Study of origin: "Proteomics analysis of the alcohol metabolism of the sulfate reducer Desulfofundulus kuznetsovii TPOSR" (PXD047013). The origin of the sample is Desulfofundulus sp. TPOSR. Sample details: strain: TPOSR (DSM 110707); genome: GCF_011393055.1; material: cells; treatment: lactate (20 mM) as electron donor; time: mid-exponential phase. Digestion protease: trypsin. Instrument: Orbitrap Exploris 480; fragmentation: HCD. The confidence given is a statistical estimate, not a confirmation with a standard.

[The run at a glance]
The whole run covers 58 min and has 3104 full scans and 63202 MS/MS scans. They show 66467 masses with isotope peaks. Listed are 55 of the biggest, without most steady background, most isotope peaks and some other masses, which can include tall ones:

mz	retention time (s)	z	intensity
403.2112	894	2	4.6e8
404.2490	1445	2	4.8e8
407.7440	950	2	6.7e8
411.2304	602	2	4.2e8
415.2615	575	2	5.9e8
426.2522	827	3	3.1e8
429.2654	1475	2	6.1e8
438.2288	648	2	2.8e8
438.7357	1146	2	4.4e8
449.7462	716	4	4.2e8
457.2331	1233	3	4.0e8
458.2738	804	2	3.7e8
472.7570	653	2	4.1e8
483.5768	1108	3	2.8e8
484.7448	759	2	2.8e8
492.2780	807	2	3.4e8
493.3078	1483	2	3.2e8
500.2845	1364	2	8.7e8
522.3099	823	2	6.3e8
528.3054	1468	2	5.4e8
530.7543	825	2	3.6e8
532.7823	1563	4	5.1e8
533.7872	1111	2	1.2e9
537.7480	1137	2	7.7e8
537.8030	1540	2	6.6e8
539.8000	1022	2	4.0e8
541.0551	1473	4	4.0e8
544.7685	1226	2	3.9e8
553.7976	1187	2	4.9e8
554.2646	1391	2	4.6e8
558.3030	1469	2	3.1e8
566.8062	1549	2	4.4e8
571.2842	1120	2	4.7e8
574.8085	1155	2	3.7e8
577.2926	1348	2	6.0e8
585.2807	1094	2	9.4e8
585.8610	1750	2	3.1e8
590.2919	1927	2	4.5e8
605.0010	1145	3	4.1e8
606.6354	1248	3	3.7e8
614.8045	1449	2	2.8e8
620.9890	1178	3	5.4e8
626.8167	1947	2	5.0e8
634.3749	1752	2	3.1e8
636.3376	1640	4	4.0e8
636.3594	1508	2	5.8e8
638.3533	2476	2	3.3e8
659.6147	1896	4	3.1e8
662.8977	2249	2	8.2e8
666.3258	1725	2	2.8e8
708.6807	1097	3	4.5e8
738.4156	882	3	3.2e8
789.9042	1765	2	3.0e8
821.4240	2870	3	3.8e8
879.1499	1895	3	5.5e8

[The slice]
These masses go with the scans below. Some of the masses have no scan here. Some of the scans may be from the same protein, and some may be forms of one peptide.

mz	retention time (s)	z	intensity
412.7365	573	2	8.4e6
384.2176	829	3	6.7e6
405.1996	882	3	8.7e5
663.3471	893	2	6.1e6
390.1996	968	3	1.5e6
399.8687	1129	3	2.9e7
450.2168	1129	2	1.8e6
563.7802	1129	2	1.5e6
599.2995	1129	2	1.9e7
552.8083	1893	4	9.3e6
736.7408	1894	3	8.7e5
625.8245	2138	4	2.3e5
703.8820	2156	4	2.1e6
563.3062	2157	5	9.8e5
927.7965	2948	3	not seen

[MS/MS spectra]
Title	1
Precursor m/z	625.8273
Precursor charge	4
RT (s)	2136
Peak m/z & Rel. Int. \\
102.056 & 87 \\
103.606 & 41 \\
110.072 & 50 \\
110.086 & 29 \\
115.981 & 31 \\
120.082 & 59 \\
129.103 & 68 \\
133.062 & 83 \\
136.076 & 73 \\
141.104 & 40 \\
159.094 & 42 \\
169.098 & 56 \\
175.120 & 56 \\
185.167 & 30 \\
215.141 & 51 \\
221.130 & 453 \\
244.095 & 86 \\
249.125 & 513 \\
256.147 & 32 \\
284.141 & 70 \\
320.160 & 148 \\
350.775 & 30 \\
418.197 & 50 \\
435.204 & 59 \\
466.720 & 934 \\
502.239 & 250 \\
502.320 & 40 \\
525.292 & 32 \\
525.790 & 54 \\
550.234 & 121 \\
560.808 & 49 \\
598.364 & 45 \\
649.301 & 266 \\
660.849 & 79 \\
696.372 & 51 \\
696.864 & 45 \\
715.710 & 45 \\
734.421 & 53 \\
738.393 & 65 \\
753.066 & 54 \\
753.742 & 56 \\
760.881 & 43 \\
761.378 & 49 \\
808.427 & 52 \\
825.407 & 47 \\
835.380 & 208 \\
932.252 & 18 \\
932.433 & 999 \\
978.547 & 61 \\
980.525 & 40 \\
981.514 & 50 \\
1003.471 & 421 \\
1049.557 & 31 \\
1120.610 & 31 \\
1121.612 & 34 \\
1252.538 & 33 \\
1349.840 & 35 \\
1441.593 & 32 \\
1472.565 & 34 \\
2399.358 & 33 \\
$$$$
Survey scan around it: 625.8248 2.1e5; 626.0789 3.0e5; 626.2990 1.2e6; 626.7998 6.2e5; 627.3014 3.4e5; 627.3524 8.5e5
Interpreted peaks:
- y7+, 808.427
- y9+, 978.547
- y10+, 1049.557
- y10++, 525.292
- y11+, 1120.610
- y11++, 560.808
- y13++, 660.849
- y14++, 696.372
- y15++, 760.881
- y16++, 825.407
- y21+++, 753.066
- b2+, 244.095
- b6+, 738.393
- b8+, 980.525
- y1-H2O+, 129.103
- Imm-E, 102.056
- Imm-F, 120.082
- y15++ iso1, 761.378
- y11+ iso1, 1121.612
Potential peptides:
1. DQLRPQLEEAAEAAGLGKDFVDK	0.90
Protein: CO-methylating acetyl-CoA synthase (SAMN02745219_00980, A0A1M6DN89, Desulfofundulus thermosubterraneus)
Looks chimeric with: TFAPWVDMER (2+), giving y1+ 175.120, b2+ 249.125, y3+ 435.204, y4+ 550.234, y5+ 649.301, y6+ 835.380, y7+ 932.433, y8+ 1003.471

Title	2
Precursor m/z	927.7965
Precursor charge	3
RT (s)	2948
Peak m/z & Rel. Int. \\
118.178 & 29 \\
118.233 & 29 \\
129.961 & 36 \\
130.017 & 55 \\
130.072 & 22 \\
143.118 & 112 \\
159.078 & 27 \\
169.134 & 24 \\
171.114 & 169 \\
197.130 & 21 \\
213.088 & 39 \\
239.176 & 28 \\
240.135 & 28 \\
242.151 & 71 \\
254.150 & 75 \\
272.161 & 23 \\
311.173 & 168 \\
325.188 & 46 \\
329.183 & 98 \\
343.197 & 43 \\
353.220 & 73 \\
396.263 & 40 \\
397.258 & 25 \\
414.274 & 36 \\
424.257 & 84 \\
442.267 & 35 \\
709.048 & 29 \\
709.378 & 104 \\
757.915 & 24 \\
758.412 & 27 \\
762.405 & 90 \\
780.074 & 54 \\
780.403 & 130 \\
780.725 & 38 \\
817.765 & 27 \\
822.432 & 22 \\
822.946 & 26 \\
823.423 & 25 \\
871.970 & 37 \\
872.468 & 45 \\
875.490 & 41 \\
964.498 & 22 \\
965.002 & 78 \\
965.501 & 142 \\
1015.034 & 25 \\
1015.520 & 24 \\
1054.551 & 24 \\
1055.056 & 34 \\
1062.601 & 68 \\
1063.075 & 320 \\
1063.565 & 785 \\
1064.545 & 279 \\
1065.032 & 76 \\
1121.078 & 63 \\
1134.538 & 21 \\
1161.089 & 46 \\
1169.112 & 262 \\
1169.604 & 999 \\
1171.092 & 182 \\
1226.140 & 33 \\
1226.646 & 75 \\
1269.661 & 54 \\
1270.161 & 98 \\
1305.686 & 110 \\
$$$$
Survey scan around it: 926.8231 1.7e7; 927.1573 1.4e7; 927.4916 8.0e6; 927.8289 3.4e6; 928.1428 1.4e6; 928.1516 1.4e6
Interpreted peaks:
- y6+, 762.405
- y7+, 875.490
- b10+, 1134.538
Potential peptides:
1. DFVDKIADETVGTSGEEILPFLEEK	0.60
Protein: CO-methylating acetyl-CoA synthase (SAMN02745219_00980, A0A1M6DN89, Desulfofundulus thermosubterraneus), if the peptide is right

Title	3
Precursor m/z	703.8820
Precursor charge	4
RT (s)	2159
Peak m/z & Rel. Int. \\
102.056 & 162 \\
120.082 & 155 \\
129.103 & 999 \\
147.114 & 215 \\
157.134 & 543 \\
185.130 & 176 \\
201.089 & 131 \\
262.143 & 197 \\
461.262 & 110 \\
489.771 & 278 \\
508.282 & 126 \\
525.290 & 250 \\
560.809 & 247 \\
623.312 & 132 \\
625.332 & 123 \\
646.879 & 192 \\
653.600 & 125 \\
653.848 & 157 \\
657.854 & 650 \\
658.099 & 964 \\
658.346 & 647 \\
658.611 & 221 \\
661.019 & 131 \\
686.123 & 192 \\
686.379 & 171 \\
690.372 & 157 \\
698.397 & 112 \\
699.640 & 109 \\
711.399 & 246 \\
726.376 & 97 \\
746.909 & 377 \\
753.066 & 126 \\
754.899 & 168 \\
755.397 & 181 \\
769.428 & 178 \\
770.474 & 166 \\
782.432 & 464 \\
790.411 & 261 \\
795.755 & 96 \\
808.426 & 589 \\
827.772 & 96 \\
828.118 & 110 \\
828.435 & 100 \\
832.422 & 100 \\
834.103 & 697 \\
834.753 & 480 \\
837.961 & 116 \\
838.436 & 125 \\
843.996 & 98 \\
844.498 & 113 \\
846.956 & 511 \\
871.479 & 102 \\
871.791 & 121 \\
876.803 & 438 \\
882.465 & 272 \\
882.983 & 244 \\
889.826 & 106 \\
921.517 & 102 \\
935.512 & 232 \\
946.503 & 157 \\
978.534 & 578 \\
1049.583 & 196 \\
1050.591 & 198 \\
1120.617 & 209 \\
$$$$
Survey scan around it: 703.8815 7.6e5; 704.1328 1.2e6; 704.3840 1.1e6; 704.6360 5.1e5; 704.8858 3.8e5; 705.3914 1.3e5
Against scan 1, this peptide measures about 312.22 Da heavier. Recurring here: that scan's y7+, y9+, y10++, y11+, y11++ and y21+++.
Interpreted peaks:
- y1+, 147.114
- y2+, 262.143
- y4+, 508.282
- y5+, 623.312
- y7+, 808.426
- y8+, 921.517
- y8++, 461.262
- y9+, 978.534
- y9++, 489.771
- y10+, 1049.583
- y10++, 525.290
- y11+, 1120.617
- y11++, 560.809
- y12++, 625.332
- y21+++, 753.066
- y22+++, 795.755
- y23+++, 834.103
- y24+++, 876.803
- y24++++, 657.854
- y25++++, 686.123
- b2+, 185.130
- b11++, 646.879
- b12++, 711.399
- b13++, 746.909
- b14++, 782.432
- b15++, 846.956
- b16++, 882.465
- b18++, 946.503
- y1-H2O+, 129.103
- y7-H2O+, 790.411
- b15-H2O++, 837.961
- b15-NH3++, 838.436
- a2+, 157.134
- precursor-NH3++++, 699.640
- int. EA, 201.089
- Imm-E, 102.056
- Imm-F, 120.082
- y24++++ iso1, 658.099
- y24++++ iso2, 658.346
- y25++++ iso1, 686.379
- y10+ iso1, 1050.591
Potential peptides:
1. ALKDQLRPQLEEAAEAAGLGKDFVDK	0.99
Protein: CO-methylating acetyl-CoA synthase (SAMN02745219_00980, A0A1M6DN89, Desulfofundulus thermosubterraneus)

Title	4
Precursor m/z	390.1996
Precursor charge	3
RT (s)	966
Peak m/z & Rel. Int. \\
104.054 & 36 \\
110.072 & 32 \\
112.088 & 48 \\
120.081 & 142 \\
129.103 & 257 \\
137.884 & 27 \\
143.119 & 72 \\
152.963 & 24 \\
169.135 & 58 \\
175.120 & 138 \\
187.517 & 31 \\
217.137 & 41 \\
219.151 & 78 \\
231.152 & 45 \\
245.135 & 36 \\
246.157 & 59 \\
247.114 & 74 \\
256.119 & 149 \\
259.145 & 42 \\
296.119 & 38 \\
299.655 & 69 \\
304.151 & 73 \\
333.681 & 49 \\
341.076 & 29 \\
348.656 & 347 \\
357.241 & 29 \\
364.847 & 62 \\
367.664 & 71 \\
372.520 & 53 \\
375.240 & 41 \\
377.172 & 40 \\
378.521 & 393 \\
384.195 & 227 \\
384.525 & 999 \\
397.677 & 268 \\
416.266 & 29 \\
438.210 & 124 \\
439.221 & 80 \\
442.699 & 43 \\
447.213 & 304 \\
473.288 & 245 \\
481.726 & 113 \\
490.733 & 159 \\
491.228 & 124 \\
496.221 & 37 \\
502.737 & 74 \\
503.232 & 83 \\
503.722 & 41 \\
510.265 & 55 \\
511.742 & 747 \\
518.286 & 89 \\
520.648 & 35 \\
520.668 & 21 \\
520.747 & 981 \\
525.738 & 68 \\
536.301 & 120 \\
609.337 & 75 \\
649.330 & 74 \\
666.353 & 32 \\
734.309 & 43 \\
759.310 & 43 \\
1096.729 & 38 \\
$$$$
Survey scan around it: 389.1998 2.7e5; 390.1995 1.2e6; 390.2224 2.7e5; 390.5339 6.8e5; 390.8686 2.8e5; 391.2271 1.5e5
Interpreted peaks:
- y1+, 175.120
- y2+, 246.157
- y4+, 416.266
- y5+, 473.288
- y8++, 397.677
- y9++, 447.213
- y10++, 520.747
- b3+, 375.240
- b6++, 348.656
- y9-H2O++, 438.210
- y10-H2O++, 511.742
- b2-NH3+, 259.145
- precursor-H2O+++, 384.195
- precursor-NH3+++, 384.525
- Imm-R-NH3, 112.088
- Imm-F, 120.081
Potential peptides:
1. KFVPADGGLAR + a calcium ion in place of two protons (+37.947 Da) (site open)	0.90
Protein: CO-methylating acetyl-CoA synthase (SAMN02745219_00980, A0A1M6DN89, Desulfofundulus thermosubterraneus)

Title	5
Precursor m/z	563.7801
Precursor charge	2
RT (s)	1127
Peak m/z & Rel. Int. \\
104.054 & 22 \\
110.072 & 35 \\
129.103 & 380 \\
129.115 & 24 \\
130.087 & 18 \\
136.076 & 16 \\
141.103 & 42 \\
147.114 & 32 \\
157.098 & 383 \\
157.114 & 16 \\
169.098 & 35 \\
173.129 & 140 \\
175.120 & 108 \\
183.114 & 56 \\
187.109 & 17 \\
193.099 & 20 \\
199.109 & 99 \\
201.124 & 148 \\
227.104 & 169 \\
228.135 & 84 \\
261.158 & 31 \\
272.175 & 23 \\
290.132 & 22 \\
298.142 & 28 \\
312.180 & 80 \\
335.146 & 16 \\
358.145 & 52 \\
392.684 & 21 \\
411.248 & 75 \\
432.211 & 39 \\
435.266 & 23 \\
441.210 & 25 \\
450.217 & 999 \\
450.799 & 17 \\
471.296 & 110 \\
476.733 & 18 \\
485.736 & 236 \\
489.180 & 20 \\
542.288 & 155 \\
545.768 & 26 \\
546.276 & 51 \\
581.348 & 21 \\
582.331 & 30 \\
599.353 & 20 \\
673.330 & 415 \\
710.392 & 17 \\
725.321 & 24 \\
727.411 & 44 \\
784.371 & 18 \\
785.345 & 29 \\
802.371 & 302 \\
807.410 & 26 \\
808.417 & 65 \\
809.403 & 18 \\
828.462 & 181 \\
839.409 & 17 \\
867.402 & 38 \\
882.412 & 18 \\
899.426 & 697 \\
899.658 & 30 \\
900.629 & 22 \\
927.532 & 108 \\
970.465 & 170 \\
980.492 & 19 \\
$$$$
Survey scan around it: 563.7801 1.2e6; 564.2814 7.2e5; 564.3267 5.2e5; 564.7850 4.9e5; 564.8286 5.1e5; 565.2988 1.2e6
Interpreted peaks:
- y1+, 175.120
- y2+, 312.180
- y3+, 411.248
- y4+, 542.288
- y5+, 673.330
- y6+, 802.371
- y7+, 899.426
- y7++, 450.217
- y8+, 970.465
- y8++, 485.736
- b2+, 157.098
- b3+, 228.135
- y6-NH3+, 785.345
- y6-H2O++, 392.684
- y7-H2O++, 441.210
- y8-H2O++, 476.733
- a2+, 129.103
- int. AP-CO, 141.103
- int. AP, 169.098
- int. PE-CO, 199.109
- int. PE, 227.104
- int. APE, 298.142
- int. PEM, 358.145
- Imm-M, 104.054
- Imm-H, 110.072
- Imm-R, 129.115
Potential peptides:
1. GVAPEMMVHR	0.99
Protein: Dihydroxy-acid dehydratase (ilvD, A0A6N7INU7, Desulfofundulus thermobenzoicus)

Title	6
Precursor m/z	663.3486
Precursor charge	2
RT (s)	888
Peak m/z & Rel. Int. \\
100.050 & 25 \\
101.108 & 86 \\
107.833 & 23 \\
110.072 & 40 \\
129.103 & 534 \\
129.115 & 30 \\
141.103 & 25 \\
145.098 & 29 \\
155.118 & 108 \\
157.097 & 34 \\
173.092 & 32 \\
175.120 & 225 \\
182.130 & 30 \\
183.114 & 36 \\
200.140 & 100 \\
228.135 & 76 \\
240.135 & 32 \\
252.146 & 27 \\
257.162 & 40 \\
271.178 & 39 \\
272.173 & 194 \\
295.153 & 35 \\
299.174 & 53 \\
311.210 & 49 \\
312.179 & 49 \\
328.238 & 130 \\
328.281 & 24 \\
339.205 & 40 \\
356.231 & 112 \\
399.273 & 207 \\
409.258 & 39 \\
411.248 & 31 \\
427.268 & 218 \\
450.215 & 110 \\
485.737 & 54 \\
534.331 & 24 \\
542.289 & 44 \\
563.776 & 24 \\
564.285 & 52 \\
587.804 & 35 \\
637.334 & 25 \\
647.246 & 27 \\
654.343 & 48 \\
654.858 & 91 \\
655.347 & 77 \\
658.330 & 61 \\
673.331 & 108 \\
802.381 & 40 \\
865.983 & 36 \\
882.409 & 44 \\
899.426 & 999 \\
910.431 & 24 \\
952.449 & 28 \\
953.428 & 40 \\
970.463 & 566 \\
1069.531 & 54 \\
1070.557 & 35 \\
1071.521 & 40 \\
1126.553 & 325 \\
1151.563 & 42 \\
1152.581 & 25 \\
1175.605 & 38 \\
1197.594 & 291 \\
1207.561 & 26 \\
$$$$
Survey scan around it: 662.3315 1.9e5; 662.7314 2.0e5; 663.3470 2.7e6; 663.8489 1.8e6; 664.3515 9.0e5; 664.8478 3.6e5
Relative to scan 5, the neutral mass is about 199.14 Da heavier. The peaks in common include scan 5's y2+, y3+, y4+, y5+, y7+, y7++, y8+ and y8++. Moved by the same mass: that scan's b2+ to 356.231 (b4+ here), b3+ to 427.268 (b5+ here).
Interpreted peaks:
- y1+, 175.120
- y2+, 312.179
- y3+, 411.248
- y4+, 542.289
- y5+, 673.331
- y7+, 899.426
- y7++, 450.215
- y8+, 970.463
- y8++, 485.737
- y9+, 1069.531
- y10+, 1126.553
- y10++, 563.776
- y11+, 1197.594
- b2+, 200.140
- b3+, 257.162
- b4+, 356.231
- b5+, 427.268
- y2-NH3+, 295.153
- y8-H2O+, 952.449
- y8-NH3+, 953.428
- b2-H2O+, 182.130
- b2-NH3+, 183.114
- b3-NH3+, 240.135
- b4-NH3+, 339.205
- b5-H2O+, 409.258
- a1+, 101.108
- a4+, 328.238
- a5+, 399.273
- precursor-H2O++, 654.343
- int. GV-CO, 129.103
- int. GV, 157.097
- int. AGV, 228.135
- int. AGVA, 299.174
- Imm-H, 110.072
- Imm-R, 129.115
Potential peptides:
1. KAGVAPEMMVHR	0.99
Protein: Dihydroxy-acid dehydratase (ilvD, A0A6N7INU7, Desulfofundulus thermobenzoicus)

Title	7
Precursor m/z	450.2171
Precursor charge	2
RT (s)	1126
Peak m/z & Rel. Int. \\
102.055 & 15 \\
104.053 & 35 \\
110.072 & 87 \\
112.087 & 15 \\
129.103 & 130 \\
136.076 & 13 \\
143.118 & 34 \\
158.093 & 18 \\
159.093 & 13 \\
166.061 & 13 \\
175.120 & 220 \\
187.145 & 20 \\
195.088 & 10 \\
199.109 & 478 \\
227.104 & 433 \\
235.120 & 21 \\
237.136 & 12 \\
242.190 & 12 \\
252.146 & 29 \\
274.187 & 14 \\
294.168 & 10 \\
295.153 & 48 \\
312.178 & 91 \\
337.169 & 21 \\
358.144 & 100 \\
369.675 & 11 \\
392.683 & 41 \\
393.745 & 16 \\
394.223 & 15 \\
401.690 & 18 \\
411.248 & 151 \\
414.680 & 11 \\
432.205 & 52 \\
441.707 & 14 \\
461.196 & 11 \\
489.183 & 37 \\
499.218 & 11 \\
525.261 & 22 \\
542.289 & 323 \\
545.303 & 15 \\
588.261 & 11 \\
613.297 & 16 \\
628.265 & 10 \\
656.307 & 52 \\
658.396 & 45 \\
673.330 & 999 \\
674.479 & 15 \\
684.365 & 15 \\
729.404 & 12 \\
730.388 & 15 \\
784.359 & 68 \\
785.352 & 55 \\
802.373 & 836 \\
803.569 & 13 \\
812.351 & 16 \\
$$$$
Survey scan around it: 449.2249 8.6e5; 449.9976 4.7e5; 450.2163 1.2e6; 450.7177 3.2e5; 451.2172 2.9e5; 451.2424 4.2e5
Compared with scan 5, the neutral mass is about 227.13 Da lighter. The two peak together, so the shorter may have broken off the longer in the ion source. Shared peaks include scan 5's y1+, y2+, y3+, y4+, y5+ and y6+.
Interpreted peaks:
- y1+, 175.120
- y2+, 312.178
- y3+, 411.248
- y4+, 542.289
- y5+, 673.330
- y5++, 337.169
- y6+, 802.373
- y6++, 401.690
- b2+, 227.104
- b3+, 358.144
- b4+, 489.183
- y1-NH3+, 158.093
- y2-H2O+, 294.168
- y2-NH3+, 295.153
- y3-NH3+, 394.223
- y4-NH3+, 525.261
- y5-NH3+, 656.307
- y6-H2O+, 784.359
- y6-NH3+, 785.352
- y6-H2O++, 392.683
- a2+, 199.109
- precursor-NH3++, 441.707
- int. VH, 237.136
- int. MMVH, 499.218
- Imm-E, 102.055
- Imm-M, 104.053
- Imm-H, 110.072
- Imm-R-NH3, 112.087
Potential peptides:
1. PEMMVHR	0.99
Protein: Dihydroxy-acid dehydratase (ilvD, A0A6N7INU7, Desulfofundulus thermobenzoicus)

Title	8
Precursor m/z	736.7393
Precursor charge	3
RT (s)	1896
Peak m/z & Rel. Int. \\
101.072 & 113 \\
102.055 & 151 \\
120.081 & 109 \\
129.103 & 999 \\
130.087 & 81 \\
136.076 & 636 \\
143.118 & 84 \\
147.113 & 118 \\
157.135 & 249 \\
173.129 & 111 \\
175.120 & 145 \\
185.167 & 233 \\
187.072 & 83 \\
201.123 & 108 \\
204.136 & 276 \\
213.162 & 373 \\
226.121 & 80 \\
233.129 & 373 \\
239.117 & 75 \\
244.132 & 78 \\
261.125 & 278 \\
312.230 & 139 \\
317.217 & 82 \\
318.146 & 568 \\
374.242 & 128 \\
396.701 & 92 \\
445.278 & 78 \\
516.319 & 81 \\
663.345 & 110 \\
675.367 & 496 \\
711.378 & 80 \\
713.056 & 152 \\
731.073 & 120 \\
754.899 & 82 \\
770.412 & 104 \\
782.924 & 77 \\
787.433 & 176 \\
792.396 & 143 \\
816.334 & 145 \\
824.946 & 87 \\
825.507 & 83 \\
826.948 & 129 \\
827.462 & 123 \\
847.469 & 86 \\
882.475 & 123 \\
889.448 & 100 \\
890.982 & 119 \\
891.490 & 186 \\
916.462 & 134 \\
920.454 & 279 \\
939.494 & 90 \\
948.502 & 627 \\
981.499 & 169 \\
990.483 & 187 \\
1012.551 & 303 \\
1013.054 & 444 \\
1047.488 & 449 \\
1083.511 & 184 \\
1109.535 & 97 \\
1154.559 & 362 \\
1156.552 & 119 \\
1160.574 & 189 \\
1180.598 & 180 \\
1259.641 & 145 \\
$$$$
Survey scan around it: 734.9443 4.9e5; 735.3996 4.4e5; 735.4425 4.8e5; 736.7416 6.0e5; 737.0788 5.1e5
Against scan 3, this peptide measures about 604.30 Da lighter. Shared peaks include that scan's b16++ and y1+. Moved by the same mass, divided by the ion's charge: that scan's y8+ to 317.217 (y3+ here), y10+ to 445.278 (y5+ here), y11+ to 516.319 (y6+ here), y24+++ to 675.367 (y19+++ here).
Interpreted peaks:
- y1+, 147.113
- y2+, 204.136
- y3+, 317.217
- y4+, 374.242
- y5+, 445.278
- y6+, 516.319
- y9+, 787.433
- y10+, 916.462
- y15++, 770.412
- y16++, 826.948
- y17++, 890.982
- y18++, 948.502
- y19++, 1012.551
- y19+++, 675.367
- y20+++, 713.056
- b7+, 825.507
- b12++, 711.378
- b16++, 882.475
- y1-H2O+, 129.103
- y1-NH3+, 130.087
- y18-H2O++, 939.494
- a2+, 157.135
- precursor-NH3+++, 731.073
- Imm-Q, 101.072
- Imm-E, 102.055
- y17++ iso1, 891.490
- y19++ iso1, 1013.054
Potential peptides:
1. ALKDQLRPQLEEAAEAAGLGK	0.99
Protein: CO-methylating acetyl-CoA synthase (SAMN02745219_00980, A0A1M6DN89, Desulfofundulus thermosubterraneus)
Looks chimeric with: VIVIGGGDVAMDVAR (2+), giving y1+ 175.120, b2+ 213.162, b3+ 312.230, y11+ 1047.488, y12+ 1160.574, y13+ 1259.641

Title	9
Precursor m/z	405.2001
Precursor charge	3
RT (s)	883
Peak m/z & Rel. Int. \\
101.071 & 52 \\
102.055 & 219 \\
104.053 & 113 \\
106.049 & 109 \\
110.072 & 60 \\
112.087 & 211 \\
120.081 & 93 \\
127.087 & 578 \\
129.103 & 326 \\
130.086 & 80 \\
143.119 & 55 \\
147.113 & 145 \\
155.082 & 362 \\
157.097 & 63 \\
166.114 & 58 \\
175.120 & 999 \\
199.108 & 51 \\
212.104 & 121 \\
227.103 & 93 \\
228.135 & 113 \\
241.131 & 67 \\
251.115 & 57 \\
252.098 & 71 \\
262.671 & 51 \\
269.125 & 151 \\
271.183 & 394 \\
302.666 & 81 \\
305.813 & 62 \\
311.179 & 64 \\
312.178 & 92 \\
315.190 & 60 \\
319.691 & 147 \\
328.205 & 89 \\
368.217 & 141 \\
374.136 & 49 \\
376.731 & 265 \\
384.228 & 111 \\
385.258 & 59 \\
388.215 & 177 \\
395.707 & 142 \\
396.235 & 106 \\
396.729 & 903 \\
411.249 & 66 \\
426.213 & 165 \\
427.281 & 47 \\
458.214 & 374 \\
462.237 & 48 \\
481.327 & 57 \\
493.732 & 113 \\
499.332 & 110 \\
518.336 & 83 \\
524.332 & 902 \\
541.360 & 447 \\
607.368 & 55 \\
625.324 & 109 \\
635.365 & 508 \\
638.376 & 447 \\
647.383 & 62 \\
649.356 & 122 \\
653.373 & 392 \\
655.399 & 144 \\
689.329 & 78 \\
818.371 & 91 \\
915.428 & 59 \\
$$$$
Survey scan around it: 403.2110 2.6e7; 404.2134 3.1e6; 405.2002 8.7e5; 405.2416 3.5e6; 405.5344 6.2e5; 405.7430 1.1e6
Relative to scan 5, the neutral mass is about 87.03 Da heavier. Shared peaks include that scan's y1+, y2+ and y3+. Shifted by that mass, divided by the ion's charge: that scan's y7++ to 493.732 (y8++ here).
Interpreted peaks:
- y1+, 175.120
- y2+, 312.178
- y3+, 411.249
- y5+, 689.329
- y6+, 818.371
- y7+, 915.428
- y7++, 458.214
- y8++, 493.732
- b3+, 228.135
- y5-CH4SO+, 625.324
- y7-CH4SO++, 426.213
- a2+, 101.071
- Imm-E, 102.055
- Imm-M, 104.053
- Imm-H, 110.072
- Imm-R-NH3, 112.087
Potential peptides:
1. AGVAPEMM(ox)VHR	0.65
2. AGVAPEM(ox)MVHR	0.35
Localization is not certain.
Protein: Dihydroxy-acid dehydratase (ilvD, A0A6N7INU7, Desulfofundulus thermobenzoicus)

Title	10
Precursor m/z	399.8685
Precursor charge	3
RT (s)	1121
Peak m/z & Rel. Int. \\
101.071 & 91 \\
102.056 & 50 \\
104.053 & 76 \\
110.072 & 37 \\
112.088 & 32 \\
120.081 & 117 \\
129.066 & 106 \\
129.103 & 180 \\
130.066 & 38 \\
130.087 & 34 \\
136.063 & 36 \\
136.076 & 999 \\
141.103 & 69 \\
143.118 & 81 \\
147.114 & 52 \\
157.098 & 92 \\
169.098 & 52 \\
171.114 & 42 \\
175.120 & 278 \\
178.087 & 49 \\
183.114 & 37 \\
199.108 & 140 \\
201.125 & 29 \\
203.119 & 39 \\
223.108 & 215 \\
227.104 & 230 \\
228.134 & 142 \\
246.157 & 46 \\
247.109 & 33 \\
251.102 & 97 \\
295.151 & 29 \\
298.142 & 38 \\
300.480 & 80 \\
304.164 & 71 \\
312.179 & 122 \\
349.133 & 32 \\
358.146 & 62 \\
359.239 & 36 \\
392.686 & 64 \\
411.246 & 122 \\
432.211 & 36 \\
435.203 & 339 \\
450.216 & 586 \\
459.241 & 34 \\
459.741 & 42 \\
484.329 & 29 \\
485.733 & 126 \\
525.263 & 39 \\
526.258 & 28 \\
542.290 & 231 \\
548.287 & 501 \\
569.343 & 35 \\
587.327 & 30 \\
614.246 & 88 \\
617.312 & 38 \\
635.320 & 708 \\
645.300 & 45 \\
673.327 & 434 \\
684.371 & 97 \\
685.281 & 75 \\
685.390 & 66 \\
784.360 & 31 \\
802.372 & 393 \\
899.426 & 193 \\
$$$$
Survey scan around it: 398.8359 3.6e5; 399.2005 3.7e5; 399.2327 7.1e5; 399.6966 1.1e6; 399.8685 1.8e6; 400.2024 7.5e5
Compared with scan 5, this peptide measures about 71.04 Da heavier. The two peak together, so the shorter may have broken off the longer in the ion source. Recurring here: that scan's y2+, y3+, y4+, y5+, y6+, y7+, y7++ and y8++. Shifted by that mass: that scan's b2+ to 228.134 (b3+ here).
Interpreted peaks:
- y1+, 175.120
- y2+, 312.179
- y3+, 411.246
- y4+, 542.290
- y5+, 673.327
- y6+, 802.372
- y7+, 899.426
- y7++, 450.216
- y8++, 485.733
- b2+, 129.066
- b3+, 228.134
- b6+, 525.263
- y2-NH3+, 295.151
- y6-H2O+, 784.360
- y6-H2O++, 392.686
- y9-H2O++, 526.258
- a2+, 101.071
- int. APE, 298.142
- int. PEM, 358.146
- Imm-E, 102.056
- Imm-M, 104.053
- Imm-H, 110.072
- Imm-R-NH3, 112.088
Potential peptides:
1. AGVAPEMMVHR	0.99
Protein: Dihydroxy-acid dehydratase (ilvD, A0A6N7INU7, Desulfofundulus thermobenzoicus)

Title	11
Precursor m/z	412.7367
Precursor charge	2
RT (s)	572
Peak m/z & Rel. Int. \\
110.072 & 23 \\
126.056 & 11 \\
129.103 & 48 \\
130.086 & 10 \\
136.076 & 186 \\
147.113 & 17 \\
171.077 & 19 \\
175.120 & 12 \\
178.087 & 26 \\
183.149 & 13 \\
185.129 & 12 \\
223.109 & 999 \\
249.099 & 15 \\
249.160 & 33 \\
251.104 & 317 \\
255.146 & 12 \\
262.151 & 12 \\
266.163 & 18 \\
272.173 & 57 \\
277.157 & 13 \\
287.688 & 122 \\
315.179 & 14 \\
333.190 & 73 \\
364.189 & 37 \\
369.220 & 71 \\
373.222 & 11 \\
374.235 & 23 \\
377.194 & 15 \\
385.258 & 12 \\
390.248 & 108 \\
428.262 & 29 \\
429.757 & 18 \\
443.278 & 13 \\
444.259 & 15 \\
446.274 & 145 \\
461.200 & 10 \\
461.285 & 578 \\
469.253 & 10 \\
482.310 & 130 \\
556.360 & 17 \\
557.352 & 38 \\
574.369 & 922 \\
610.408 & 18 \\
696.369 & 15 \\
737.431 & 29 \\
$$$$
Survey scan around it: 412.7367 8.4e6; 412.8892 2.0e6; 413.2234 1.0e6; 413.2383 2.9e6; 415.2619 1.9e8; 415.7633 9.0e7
Interpreted peaks:
- y1+, 147.113
- y3+, 390.248
- y4+, 461.285
- y5+, 574.369
- y5++, 287.688
- y6+, 737.431
- y6++, 369.220
- b2+, 251.104
- b3+, 364.189
- y1-H2O+, 129.103
- y1-NH3+, 130.086
- y3-NH3+, 373.222
- y4-H2O+, 443.278
- y4-NH3+, 444.259
- y5-H2O+, 556.360
- a2+, 223.109
- int. LA, 185.129
- int. YL-CO, 249.160
- int. YL, 277.157
- int. ASR, 315.179
- int. LASR, 428.262
- Imm-Y, 136.076
Potential peptides:
1. SYLASRK	0.99
Protein: CO-methylating acetyl-CoA synthase (SAMN02745219_00980, A0A1M6DN89, Desulfofundulus thermosubterraneus)

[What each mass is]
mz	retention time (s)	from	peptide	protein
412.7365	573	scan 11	SYLASRK	CO-methylating acetyl-CoA synthase (A0A1M6DN89)
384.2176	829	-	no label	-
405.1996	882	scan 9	AGVAPEMM(ox)VHR (site uncertain)	ilvD
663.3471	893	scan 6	KAGVAPEMMVHR	ilvD
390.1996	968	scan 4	KFVPADGGLAR and a calcium ion in place of two protons (+37.947 Da), position not fixed by the fragments	CO-methylating acetyl-CoA synthase (A0A1M6DN89)
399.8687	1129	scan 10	AGVAPEMMVHR	ilvD
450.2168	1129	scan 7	PEMMVHR	ilvD
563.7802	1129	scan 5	GVAPEMMVHR	ilvD
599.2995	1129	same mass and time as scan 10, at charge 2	AGVAPEMMVHR	ilvD
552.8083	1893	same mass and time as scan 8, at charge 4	ALKDQLRPQLEEAAEAAGLGK	CO-methylating acetyl-CoA synthase (A0A1M6DN89)
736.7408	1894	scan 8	ALKDQLRPQLEEAAEAAGLGK	CO-methylating acetyl-CoA synthase (A0A1M6DN89)
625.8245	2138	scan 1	DQLRPQLEEAAEAAGLGKDFVDK	CO-methylating acetyl-CoA synthase (A0A1M6DN89)
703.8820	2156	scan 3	ALKDQLRPQLEEAAEAAGLGKDFVDK	CO-methylating acetyl-CoA synthase (A0A1M6DN89)
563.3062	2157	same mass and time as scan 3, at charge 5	ALKDQLRPQLEEAAEAAGLGKDFVDK	CO-methylating acetyl-CoA synthase (A0A1M6DN89)
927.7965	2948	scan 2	DFVDKIADETVGTSGEEILPFLEEK (uncertain)	CO-methylating acetyl-CoA synthase (A0A1M6DN89), if the peptide is right

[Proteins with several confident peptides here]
- Scans 1, 3, 4, 8 and 11: 5 peptides of CO-methylating acetyl-CoA synthase (SAMN02745219_00980, A0A1M6DN89, Desulfofundulus thermosubterraneus). These scans cover residues 653-669 and 676-701 of its 732 residues. Scan 2 may belong here too.
- Scans 5, 6, 7, 9 and 10: 4 peptides of Dihydroxy-acid dehydratase (ilvD, A0A6N7INU7, Desulfofundulus thermobenzoicus). These scans cover residues 389-400 of its 552 residues.